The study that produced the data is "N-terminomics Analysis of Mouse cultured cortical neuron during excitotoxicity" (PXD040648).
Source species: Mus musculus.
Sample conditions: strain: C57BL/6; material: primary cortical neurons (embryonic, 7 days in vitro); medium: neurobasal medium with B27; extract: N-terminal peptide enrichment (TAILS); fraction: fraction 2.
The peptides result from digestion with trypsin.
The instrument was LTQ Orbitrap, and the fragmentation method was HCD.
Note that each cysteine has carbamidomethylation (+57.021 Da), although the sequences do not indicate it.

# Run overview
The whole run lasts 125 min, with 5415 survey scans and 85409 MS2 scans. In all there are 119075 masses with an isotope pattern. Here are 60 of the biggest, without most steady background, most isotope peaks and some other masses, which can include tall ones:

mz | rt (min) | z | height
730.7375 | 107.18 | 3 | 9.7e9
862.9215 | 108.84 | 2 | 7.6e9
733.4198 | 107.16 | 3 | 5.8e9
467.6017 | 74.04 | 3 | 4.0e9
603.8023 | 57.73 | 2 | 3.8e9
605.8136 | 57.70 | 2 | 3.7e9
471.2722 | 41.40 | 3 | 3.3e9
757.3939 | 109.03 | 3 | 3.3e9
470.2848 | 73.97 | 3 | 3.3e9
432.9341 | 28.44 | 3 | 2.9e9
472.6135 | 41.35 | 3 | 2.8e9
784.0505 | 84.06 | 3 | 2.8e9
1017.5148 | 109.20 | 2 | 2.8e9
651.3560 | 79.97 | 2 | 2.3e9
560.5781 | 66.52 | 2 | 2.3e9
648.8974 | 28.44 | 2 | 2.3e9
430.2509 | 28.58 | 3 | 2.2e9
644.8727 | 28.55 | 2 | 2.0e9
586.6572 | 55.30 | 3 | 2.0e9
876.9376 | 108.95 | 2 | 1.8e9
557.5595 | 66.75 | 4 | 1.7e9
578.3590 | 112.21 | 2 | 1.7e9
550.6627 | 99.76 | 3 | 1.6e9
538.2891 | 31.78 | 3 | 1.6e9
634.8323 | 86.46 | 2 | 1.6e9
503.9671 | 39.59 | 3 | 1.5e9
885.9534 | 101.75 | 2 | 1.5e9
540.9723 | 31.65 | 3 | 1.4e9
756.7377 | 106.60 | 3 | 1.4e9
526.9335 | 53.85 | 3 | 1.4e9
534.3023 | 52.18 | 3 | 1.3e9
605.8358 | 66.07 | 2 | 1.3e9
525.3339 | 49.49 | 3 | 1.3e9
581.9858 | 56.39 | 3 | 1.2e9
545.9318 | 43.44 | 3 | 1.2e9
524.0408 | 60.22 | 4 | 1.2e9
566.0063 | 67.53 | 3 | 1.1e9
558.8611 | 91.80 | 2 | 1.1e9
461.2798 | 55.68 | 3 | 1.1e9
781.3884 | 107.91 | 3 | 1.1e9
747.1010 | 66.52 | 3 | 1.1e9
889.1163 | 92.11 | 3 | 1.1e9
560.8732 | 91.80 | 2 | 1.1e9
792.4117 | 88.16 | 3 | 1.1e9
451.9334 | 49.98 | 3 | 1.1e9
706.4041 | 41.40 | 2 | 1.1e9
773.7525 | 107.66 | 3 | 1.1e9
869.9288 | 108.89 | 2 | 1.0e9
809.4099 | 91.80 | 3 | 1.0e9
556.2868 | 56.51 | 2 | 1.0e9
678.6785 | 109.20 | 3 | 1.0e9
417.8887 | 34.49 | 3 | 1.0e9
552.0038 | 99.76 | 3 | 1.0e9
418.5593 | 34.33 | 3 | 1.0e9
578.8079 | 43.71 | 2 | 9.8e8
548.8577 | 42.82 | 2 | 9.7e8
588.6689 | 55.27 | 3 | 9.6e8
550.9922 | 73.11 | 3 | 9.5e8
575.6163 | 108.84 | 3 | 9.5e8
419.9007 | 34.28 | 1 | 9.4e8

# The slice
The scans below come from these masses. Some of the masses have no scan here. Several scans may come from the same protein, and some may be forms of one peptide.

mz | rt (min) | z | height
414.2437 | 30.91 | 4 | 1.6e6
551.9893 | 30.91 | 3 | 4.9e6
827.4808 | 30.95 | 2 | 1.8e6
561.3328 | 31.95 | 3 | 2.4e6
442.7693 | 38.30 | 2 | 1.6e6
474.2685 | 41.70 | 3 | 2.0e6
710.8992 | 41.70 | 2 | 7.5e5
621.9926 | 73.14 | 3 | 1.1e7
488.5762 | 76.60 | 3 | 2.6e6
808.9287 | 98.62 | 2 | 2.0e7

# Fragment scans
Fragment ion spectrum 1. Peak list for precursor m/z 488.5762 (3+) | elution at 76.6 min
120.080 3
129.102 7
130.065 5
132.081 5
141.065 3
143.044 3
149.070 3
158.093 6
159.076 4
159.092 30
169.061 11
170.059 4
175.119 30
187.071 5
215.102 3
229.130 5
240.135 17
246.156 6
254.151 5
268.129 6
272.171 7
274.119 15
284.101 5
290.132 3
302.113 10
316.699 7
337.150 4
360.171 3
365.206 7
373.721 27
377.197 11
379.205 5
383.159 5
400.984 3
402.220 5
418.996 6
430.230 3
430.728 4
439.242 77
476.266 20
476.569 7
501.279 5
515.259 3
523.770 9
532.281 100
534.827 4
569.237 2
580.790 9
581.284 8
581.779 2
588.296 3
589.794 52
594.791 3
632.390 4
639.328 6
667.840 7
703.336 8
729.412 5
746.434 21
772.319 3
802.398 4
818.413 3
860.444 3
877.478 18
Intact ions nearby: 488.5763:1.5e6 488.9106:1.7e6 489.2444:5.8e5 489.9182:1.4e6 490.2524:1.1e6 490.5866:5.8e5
Putative peptide: EGVDWMNK[+28.0313]VMAR (high, 90%)
Source protein: NADH dehydrogenase [ubiquinone] flavoprotein 1, mitochondrial (Ndufv1, Q91YT0)
Identified fragments: {"158.093": "y(1)-17", "159.076": "a(2)", "159.092": "imm(W)", "169.061": "b(2)-18", "175.119": "y(1)", "187.071": "b(2)", "215.102": "internal VD", "229.130": "y(2)-17", "246.156": "y(2)", "268.129": "b(3)-18", "274.119": "internal DW-28", "302.113": "internal DW", "316.699": "y(5)^2", "360.171": "y(3)-17", "365.206": "y(6)-17^2", "373.721": "y(6)^2", "377.197": "y(3)", "383.159": "b(4)-18", "402.220": "internal MNK[+28.0313]", "430.728": "y(7)-17^2", "439.242": "y(7)^2", "476.266": "y(4)", "523.770": "y(8)-17^2", "532.281": "y(8)^2", "569.237": "b(5)-18", "580.790": "y(9)-18^2", "581.284": "y(9)-17^2", "588.296": "internal WMNK[+28.0313]", "589.794": "y(9)^2", "632.390": "y(5)", "639.328": "y(10)^2", "667.840": "y(11)^2", "729.412": "y(6)-17", "746.434": "y(6)", "860.444": "y(7)-17", "877.478": "y(7)"}

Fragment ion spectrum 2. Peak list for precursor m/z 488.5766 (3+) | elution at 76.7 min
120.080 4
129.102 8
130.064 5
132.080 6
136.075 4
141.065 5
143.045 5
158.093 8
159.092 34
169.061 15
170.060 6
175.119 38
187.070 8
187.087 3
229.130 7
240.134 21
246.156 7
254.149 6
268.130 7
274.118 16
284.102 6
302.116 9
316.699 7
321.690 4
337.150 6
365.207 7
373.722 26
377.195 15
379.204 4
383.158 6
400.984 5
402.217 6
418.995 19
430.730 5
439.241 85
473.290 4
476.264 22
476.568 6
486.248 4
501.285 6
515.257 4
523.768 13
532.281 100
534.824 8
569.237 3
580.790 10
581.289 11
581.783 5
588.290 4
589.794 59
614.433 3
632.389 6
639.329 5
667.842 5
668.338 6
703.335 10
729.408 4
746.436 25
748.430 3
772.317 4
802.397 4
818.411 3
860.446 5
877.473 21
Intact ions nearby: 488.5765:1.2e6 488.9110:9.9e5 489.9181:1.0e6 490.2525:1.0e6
Same precursor as scan 1 and at about the same time. Shared peaks include scan 1's y(6), y(6)^2, y(7), y(7)^2, y(8)^2, y(9)^2, y(10)^2 and y(11)^2.
Putative peptide: EGVDWMNK[+28.0313]VMAR (high, 90%)
Source protein: NADH dehydrogenase [ubiquinone] flavoprotein 1, mitochondrial (Ndufv1, Q91YT0)
Identified fragments: {"158.093": "y(1)-17", "159.092": "imm(W)", "169.061": "b(2)-18", "175.119": "y(1)", "187.070": "b(2)", "229.130": "y(2)-17", "246.156": "y(2)", "268.130": "b(3)-18", "274.118": "internal DW-28", "302.116": "internal DW", "316.699": "y(5)^2", "365.207": "y(6)-17^2", "373.722": "y(6)^2", "377.195": "y(3)", "383.158": "b(4)-18", "402.217": "internal MNK[+28.0313]", "430.730": "y(7)-17^2", "439.241": "y(7)^2", "476.264": "y(4)", "501.285": "internal MNK[+28.0313]V", "523.768": "y(8)-17^2", "532.281": "y(8)^2", "569.237": "b(5)-18", "580.790": "y(9)-18^2", "581.289": "y(9)-18^2+i", "589.794": "y(9)^2", "632.389": "y(5)", "639.329": "y(10)^2", "667.842": "y(11)^2", "668.338": "y(11)^2+i", "729.408": "y(6)-17", "746.436": "y(6)", "860.446": "y(7)-17", "877.473": "y(7)"}

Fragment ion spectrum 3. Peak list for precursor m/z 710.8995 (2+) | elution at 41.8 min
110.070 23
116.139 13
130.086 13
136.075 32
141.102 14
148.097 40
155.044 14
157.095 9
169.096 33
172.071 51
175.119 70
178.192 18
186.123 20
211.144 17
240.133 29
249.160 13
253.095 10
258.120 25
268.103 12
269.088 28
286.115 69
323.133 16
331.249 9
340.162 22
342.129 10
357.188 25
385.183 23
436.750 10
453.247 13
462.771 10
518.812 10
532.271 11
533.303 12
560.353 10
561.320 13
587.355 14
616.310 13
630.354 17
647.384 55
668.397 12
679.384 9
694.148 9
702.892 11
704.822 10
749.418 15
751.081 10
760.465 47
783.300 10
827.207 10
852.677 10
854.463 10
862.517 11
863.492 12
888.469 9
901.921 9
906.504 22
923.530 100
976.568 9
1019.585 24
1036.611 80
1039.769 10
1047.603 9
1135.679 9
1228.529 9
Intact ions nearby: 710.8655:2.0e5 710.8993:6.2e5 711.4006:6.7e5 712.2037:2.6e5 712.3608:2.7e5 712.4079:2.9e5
Putative peptide: GNNVLYISTQK[+28.0313]R (high, 90%)
Source protein: U6 snRNA-associated Sm-like protein LSm6 (Lsm6, P62313)
Identified fragments: {"136.075": "imm(Y)", "155.044": "b(2)-17", "172.071": "b(2)", "175.119": "y(1)", "258.120": "a(3)", "268.103": "b(3)-18", "269.088": "b(3)-17", "286.115": "b(3)", "331.249": "y(2)", "357.188": "a(4)", "385.183": "b(4)", "518.812": "y(8)^2", "560.353": "y(4)", "630.354": "y(5)-17", "647.384": "y(5)", "760.465": "y(6)", "906.504": "y(7)-17", "923.530": "y(7)", "1019.585": "y(8)-17", "1036.611": "y(8)", "1135.679": "y(9)"}

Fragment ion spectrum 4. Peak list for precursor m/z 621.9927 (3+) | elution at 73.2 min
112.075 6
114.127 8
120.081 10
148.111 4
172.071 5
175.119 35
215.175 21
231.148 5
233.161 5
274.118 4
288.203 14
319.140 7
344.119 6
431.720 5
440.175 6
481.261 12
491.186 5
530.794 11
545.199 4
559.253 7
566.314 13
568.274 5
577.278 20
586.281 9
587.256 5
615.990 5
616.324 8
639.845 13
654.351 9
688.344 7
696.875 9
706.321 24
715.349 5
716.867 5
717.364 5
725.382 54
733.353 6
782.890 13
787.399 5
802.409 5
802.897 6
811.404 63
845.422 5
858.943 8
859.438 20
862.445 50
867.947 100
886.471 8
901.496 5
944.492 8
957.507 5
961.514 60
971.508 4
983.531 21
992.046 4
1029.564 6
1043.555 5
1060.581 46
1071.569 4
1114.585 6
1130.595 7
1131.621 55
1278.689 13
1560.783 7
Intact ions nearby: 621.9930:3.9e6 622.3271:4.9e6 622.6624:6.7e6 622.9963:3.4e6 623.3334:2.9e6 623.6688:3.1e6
Putative peptide: [+28.0313]-TIGDGNFAVVK[+28.0313]ECIER (high, 90%)
Source protein: Serine/threonine-protein kinase DCLK1 (Dclk1, Q9JLM8)
Identified fragments: {"120.081": "imm(F)", "172.071": "internal GN", "175.119": "y(1)", "215.175": "a(2)", "319.140": "internal GNF", "344.119": "internal GDGN", "481.261": "y(7)^2", "530.794": "y(8)^2", "566.314": "y(9)^2", "568.274": "b(6)-18", "577.278": "y(4)", "586.281": "b(6)", "615.990": "parent-18^3", "616.324": "parent-17^3", "639.845": "y(10)^2", "696.875": "y(11)^2", "706.321": "y(5)", "715.349": "b(7)-18", "716.867": "y(12)-17^2", "717.364": "y(12)-17^2+i", "725.382": "y(12)^2", "733.353": "b(7)", "782.890": "y(13)^2", "802.897": "y(14)-17^2", "811.404": "y(14)^2", "845.422": "b(15)^2", "858.943": "y(15)-18^2", "859.438": "y(15)-17^2", "862.445": "y(6)", "867.947": "y(15)^2", "944.492": "y(7)-17", "961.514": "y(7)", "1043.555": "y(8)-17", "1060.581": "y(8)", "1114.585": "y(9)-17", "1131.621": "y(9)", "1278.689": "y(10)"}

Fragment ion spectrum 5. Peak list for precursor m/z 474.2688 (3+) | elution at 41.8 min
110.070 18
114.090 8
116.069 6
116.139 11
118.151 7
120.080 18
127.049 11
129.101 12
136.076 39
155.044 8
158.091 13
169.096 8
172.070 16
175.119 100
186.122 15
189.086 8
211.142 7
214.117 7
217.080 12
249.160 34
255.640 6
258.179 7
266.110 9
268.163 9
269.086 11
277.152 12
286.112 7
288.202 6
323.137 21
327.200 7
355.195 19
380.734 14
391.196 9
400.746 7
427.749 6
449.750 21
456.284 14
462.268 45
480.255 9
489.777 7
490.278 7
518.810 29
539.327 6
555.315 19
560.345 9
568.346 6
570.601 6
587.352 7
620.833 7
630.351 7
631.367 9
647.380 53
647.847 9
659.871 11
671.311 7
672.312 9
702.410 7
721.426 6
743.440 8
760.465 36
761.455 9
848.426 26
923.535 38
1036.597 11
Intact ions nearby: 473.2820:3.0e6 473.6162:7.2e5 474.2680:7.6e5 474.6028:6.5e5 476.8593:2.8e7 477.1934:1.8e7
The same neutral mass as scan 3, at another charge and at about the same time. Shared peaks include scan 3's b(3), y(1), y(4), y(5), y(6), y(7), y(8) and y(8)^2.
Putative peptide: GNNVLYISTQK[+28.0313]R (high, 85%) or another sequence or form (very low, 15%)
Source protein: U6 snRNA-associated Sm-like protein LSm6 (Lsm6, P62313)
Identified fragments: {"136.076": "imm(Y)", "155.044": "b(2)-17", "158.091": "y(1)-17", "172.070": "b(2)", "175.119": "y(1)", "186.122": "internal NV-28", "189.086": "internal ST", "214.117": "internal NV", "249.160": "internal LY-28", "269.086": "b(3)-17", "277.152": "internal LY", "286.112": "b(3)", "327.200": "internal NVL", "380.734": "y(6)^2", "462.268": "y(7)^2", "480.255": "b(5)-18", "518.810": "y(8)^2", "560.345": "y(4)", "568.346": "y(9)^2", "630.351": "y(5)-17", "647.380": "y(5)", "743.440": "y(6)-17", "760.465": "y(6)", "923.535": "y(7)", "1036.597": "y(8)"}

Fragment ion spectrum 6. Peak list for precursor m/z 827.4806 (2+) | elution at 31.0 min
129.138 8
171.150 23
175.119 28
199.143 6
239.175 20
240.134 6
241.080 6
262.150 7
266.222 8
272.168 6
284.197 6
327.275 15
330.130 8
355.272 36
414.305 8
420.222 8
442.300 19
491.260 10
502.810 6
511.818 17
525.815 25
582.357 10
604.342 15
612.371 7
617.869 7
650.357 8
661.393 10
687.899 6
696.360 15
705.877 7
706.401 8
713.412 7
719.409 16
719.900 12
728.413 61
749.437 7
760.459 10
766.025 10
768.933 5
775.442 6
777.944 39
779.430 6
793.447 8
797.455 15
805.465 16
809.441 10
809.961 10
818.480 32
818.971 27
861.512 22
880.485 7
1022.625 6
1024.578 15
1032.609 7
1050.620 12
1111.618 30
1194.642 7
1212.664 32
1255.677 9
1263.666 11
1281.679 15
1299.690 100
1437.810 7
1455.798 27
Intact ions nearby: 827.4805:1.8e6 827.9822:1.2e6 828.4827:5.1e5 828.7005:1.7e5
Putative peptide: VVK[+28.0313]STSYTK[+28.0313]IASASR (high, 90%)
Source protein: Serine/threonine-protein kinase DCLK1 (Dclk1, Q9JLM8)
Identified fragments: {"171.150": "a(2)", "175.119": "y(1)", "199.143": "b(2)", "262.150": "y(2)", "327.275": "a(3)", "355.272": "b(3)", "414.305": "a(4)", "420.222": "y(4)", "442.300": "b(4)", "491.260": "y(5)", "525.815": "b(9)^2", "582.357": "b(10)^2", "604.342": "y(6)", "612.371": "b(6)-18", "617.869": "b(11)^2", "650.357": "y(12)^2", "661.393": "b(12)^2", "687.899": "b(13)-18^2", "719.409": "y(13)-18^2", "719.900": "y(13)-17^2", "728.413": "y(13)^2", "760.459": "y(7)", "768.933": "y(14)-18^2", "775.442": "b(7)-18", "777.944": "y(14)^2", "793.447": "b(7)", "818.480": "parent-18^2", "818.971": "parent-17^2", "861.512": "y(8)", "1022.625": "a(9)", "1024.578": "y(9)", "1032.609": "b(9)-18", "1050.620": "b(9)", "1111.618": "y(10)", "1194.642": "y(11)-18", "1212.664": "y(11)", "1281.679": "y(12)-18", "1299.690": "y(12)", "1437.810": "y(13)-18", "1455.798": "y(13)"}

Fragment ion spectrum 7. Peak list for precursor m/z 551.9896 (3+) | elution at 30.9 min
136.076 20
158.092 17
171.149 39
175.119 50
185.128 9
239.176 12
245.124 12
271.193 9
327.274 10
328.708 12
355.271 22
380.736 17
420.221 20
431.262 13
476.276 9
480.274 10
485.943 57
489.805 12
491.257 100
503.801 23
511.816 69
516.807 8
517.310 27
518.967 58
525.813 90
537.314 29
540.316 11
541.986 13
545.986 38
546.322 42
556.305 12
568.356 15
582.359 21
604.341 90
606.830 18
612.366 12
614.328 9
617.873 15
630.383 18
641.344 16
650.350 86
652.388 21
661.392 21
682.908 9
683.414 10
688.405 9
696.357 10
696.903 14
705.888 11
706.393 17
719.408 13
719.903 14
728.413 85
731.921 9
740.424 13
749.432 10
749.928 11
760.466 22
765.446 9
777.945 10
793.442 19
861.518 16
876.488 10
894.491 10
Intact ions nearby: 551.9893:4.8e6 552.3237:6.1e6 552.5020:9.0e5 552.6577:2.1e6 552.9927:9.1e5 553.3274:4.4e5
The same neutral mass as scan 6, at another charge and at about the same time. Shared peaks include scan 6's y(4), y(5), y(6), y(7), y(8), y(12)^2, y(13)^2 and y(14)^2.
Putative peptide: VVK[+28.0313]STSYTK[+28.0313]IASASR (high, 90%)
Source protein: Serine/threonine-protein kinase DCLK1 (Dclk1, Q9JLM8)
Identified fragments: {"136.076": "imm(Y)", "158.092": "y(1)-17", "171.149": "a(2)", "175.119": "y(1)", "185.128": "internal IA", "245.124": "y(2)-17", "327.274": "a(3)", "355.271": "b(3)", "380.736": "y(7)^2", "420.221": "y(4)", "431.262": "y(8)^2", "485.943": "y(13)^3", "491.257": "y(5)", "516.807": "b(9)-18^2", "518.967": "y(14)^3", "525.813": "b(9)^2", "545.986": "parent-18^3", "546.322": "parent-18^3+i", "556.305": "y(10)^2", "582.359": "b(10)^2", "604.341": "y(6)", "606.830": "y(11)^2", "612.366": "b(6)-18", "617.873": "b(11)^2", "630.383": "b(6)", "641.344": "y(12)-18^2", "650.350": "y(12)^2", "652.388": "b(12)-18^2", "661.392": "b(12)^2", "696.903": "b(13)^2", "719.408": "y(13)-18^2", "719.903": "y(13)-17^2", "728.413": "y(13)^2", "731.921": "b(14)-17^2", "740.424": "b(14)^2", "760.466": "y(7)", "765.446": "a(7)", "777.945": "y(14)^2", "793.442": "b(7)", "861.518": "y(8)", "876.488": "b(8)-18", "894.491": "b(8)"}

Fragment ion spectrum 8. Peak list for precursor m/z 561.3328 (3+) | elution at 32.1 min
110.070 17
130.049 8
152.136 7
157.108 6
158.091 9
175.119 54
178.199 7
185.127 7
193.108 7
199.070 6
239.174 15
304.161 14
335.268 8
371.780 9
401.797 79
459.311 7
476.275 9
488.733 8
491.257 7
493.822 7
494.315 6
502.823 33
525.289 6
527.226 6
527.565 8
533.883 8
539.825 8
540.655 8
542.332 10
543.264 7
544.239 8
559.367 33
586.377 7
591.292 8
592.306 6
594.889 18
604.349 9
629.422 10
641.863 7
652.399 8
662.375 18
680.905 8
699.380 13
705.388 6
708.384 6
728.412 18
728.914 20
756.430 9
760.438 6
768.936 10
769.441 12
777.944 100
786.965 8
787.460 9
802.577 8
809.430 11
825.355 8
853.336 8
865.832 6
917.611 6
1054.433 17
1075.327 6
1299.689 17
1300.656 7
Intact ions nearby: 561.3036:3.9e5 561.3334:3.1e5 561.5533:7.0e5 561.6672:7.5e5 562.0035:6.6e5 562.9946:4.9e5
Putative peptide: [+28.0313]-VVK[+28.0313]STSYTK[+28.0313]IASASR (low, 40%) or another sequence or form (low, 60%)
Source protein: Serine/threonine-protein kinase DCLK1 (Dclk1, Q9JLM8), if the peptide is right
Identified fragments: {"157.108": "y(1)-18", "158.091": "y(1)-17", "175.119": "y(1)", "491.257": "y(5)", "539.825": "b(9)^2", "728.412": "y(13)^2", "728.914": "y(13)^2+i", "768.936": "y(14)-18^2", "769.441": "y(14)-18^2+i", "777.944": "y(14)^2", "1299.689": "y(12)"}

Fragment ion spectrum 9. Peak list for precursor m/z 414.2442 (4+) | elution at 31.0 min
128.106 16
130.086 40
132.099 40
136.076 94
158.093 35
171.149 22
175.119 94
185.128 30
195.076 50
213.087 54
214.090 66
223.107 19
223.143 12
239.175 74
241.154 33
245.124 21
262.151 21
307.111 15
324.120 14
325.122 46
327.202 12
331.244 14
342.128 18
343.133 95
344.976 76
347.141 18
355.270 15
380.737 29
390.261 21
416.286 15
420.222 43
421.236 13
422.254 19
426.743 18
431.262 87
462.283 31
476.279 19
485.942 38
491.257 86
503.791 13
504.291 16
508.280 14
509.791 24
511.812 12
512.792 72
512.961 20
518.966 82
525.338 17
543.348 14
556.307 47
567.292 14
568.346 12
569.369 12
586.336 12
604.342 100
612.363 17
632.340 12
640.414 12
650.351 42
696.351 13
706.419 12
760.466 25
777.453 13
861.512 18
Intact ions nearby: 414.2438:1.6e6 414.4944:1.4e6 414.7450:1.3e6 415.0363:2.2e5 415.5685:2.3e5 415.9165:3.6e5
The same neutral mass as scan 7, in a different charge state and at about the same time. Recurring here: scan 7's y(7), y(7)^2, y(8), y(8)^2, y(10)^2, y(12)^2, y(13)^3 and y(14)^3.
Putative peptide: VVK[+28.0313]STSYTK[+28.0313]IASASR (high, 85%) or another sequence or form (very low, 15%)
Source protein: Serine/threonine-protein kinase DCLK1 (Dclk1, Q9JLM8)
Identified fragments: {"136.076": "imm(Y)", "158.093": "y(1)-17", "171.149": "a(2)", "175.119": "y(1)", "185.128": "internal IA", "245.124": "y(2)-17", "262.151": "y(2)", "355.270": "b(3)", "380.737": "y(7)^2", "420.222": "y(4)", "422.254": "y(8)-18^2", "431.262": "y(8)^2", "485.942": "y(13)^3", "491.257": "y(5)", "503.791": "y(9)-18^2", "504.291": "y(9)-18^2+i", "508.280": "internal SYTK[+28.0313]", "512.792": "y(9)^2", "518.966": "y(14)^3", "525.338": "b(5)-18", "543.348": "b(5)", "556.307": "y(10)^2", "586.336": "y(6)-18", "604.342": "y(6)", "650.351": "y(12)^2", "760.466": "y(7)", "861.512": "y(8)"}

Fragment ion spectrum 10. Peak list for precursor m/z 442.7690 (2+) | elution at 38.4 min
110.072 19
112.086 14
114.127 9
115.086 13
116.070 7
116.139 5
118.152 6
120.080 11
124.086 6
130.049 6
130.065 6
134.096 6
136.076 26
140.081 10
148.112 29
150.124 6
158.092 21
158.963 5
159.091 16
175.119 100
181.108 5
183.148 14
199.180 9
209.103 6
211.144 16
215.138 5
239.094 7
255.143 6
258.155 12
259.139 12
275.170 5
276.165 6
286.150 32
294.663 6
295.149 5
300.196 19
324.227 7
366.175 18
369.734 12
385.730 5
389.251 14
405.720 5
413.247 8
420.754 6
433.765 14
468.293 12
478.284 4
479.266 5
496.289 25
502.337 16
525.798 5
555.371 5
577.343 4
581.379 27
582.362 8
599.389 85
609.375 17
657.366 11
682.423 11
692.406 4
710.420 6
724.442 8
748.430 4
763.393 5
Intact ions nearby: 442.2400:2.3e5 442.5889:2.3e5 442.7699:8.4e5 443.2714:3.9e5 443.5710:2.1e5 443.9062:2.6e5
Putative peptide: [+42.0106]-SRPLITR (very high, 99%)
Source protein: BTB/POZ domain-containing protein KCTD1 (Kctd1, Q5M956)
Identified fragments: {"112.086": "imm(R-17)", "130.049": "b(1)", "158.092": "y(1)-17", "175.119": "y(1)", "183.148": "internal PL-28", "211.144": "internal PL", "215.138": "internal IT", "258.155": "a(2)", "259.139": "y(2)-17", "276.165": "y(2)", "286.150": "b(2)", "300.196": "y(5)^2", "324.227": "internal PLI", "366.175": "b(3)-17", "369.734": "y(6)-17^2", "389.251": "y(3)", "433.765": "parent-18^2", "468.293": "a(4)", "478.284": "b(4)-18", "479.266": "b(4)-17", "496.289": "b(4)", "502.337": "y(4)", "581.379": "y(5)-18", "582.362": "y(5)-17", "599.389": "y(5)", "609.375": "b(5)", "682.423": "a(6)", "692.406": "b(6)-18", "710.420": "b(6)"}

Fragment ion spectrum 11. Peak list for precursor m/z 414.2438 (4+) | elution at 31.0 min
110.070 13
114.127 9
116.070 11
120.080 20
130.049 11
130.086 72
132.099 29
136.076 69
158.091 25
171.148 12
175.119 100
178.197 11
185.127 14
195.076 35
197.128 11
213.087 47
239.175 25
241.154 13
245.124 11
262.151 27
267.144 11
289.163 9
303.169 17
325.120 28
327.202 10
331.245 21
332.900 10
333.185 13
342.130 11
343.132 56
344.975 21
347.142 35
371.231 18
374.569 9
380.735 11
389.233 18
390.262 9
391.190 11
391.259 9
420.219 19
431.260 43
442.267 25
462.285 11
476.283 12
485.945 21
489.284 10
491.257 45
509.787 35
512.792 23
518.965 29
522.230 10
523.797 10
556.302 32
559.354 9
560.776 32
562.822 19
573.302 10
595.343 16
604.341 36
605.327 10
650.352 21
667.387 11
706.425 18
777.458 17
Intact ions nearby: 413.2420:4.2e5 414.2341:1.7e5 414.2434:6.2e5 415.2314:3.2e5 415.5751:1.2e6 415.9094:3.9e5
The same neutral mass as scan 6, in a different charge state and at about the same time. Recurring here: scan 6's y(1), y(2), y(4), y(5), y(6) and y(12)^2.
Putative peptide: VVK[+28.0313]STSYTK[+28.0313]IASASR (high, 85%) or another sequence or form (very low, 15%)
Source protein: Serine/threonine-protein kinase DCLK1 (Dclk1, Q9JLM8)
Identified fragments: {"136.076": "imm(Y)", "158.091": "y(1)-17", "171.148": "a(2)", "175.119": "y(1)", "245.124": "y(2)-17", "262.151": "y(2)", "333.185": "y(3)", "380.735": "y(7)^2", "420.219": "y(4)", "431.260": "y(8)^2", "485.945": "y(13)^3", "491.257": "y(5)", "512.792": "y(9)^2", "518.965": "y(14)^3", "556.302": "y(10)^2", "604.341": "y(6)", "650.352": "y(12)^2"}

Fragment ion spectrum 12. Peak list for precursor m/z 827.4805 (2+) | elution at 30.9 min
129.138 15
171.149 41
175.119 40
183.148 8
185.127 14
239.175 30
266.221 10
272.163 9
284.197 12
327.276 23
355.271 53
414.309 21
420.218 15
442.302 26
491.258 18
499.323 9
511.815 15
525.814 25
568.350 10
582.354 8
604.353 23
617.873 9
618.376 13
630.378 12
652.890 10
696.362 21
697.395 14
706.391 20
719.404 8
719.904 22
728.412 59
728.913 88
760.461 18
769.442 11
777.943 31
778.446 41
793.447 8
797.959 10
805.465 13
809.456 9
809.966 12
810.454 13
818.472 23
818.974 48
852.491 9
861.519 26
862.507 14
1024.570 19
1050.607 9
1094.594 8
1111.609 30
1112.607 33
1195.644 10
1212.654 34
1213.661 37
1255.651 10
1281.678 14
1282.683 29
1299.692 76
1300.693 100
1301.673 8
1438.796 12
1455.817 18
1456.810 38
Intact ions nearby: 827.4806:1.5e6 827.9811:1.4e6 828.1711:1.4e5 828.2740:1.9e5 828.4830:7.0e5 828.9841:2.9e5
The same precursor as scan 6 and at about the same time. Shared peaks include that scan's y(8), y(9), y(10), y(11), y(12), y(13), y(13)^2 and y(14)^2.
Putative peptide: VVK[+28.0313]STSYTK[+28.0313]IASASR (high, 90%)
Source protein: Serine/threonine-protein kinase DCLK1 (Dclk1, Q9JLM8)
Identified fragments: {"171.149": "a(2)", "175.119": "y(1)", "185.127": "internal IA", "272.163": "internal IAS", "327.276": "a(3)", "355.271": "b(3)", "414.309": "a(4)", "420.218": "y(4)", "442.302": "b(4)", "491.258": "y(5)", "525.814": "b(9)^2", "582.354": "b(10)^2", "617.873": "b(11)^2", "618.376": "b(11)^2+i", "630.378": "b(6)", "719.404": "y(13)-18^2", "719.904": "y(13)-17^2", "728.412": "y(13)^2", "728.913": "y(13)^2+i", "760.461": "y(7)", "769.442": "y(14)-17^2", "777.943": "y(14)^2", "778.446": "y(14)^2+i", "793.447": "b(7)", "818.472": "parent-18^2", "818.974": "parent-17^2", "861.519": "y(8)", "1024.570": "y(9)", "1050.607": "b(9)", "1094.594": "y(10)-17", "1111.609": "y(10)", "1112.607": "y(10)+i", "1195.644": "y(11)-17", "1212.654": "y(11)", "1213.661": "y(11)+i", "1281.678": "y(12)-18", "1282.683": "y(12)-17", "1299.692": "y(12)", "1300.693": "y(12)+i", "1438.796": "y(13)-17", "1455.817": "y(13)"}

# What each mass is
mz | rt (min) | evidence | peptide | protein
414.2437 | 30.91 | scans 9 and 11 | VVK[+28.0313]STSYTK[+28.0313]IASASR | Dclk1
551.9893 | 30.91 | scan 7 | VVK[+28.0313]STSYTK[+28.0313]IASASR | Dclk1
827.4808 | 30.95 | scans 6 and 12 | VVK[+28.0313]STSYTK[+28.0313]IASASR | Dclk1
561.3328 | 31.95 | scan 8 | [+28.0313]-VVK[+28.0313]STSYTK[+28.0313]IASASR (only a guess) | Dclk1, if the peptide is right
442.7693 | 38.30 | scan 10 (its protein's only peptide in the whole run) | [+42.0106]-SRPLITR | Kctd1 (rests on one peptide)
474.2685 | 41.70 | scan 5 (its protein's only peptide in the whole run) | GNNVLYISTQK[+28.0313]R | Lsm6 (rests on one peptide)
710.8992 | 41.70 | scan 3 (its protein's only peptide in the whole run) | GNNVLYISTQK[+28.0313]R | Lsm6 (rests on one peptide)
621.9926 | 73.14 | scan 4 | [+28.0313]-TIGDGNFAVVK[+28.0313]ECIER | Dclk1
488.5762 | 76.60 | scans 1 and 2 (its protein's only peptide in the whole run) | EGVDWMNK[+28.0313]VMAR | Ndufv1 (rests on one peptide)
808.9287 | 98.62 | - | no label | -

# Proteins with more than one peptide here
- Scans 4, 6, 7, 9, 11 and 12: 2 peptides of Serine/threonine-protein kinase DCLK1 (Dclk1, Q9JLM8). These scans cover residues 278-292 and 411-426 of its 756 residues. Scan 8 may belong here too.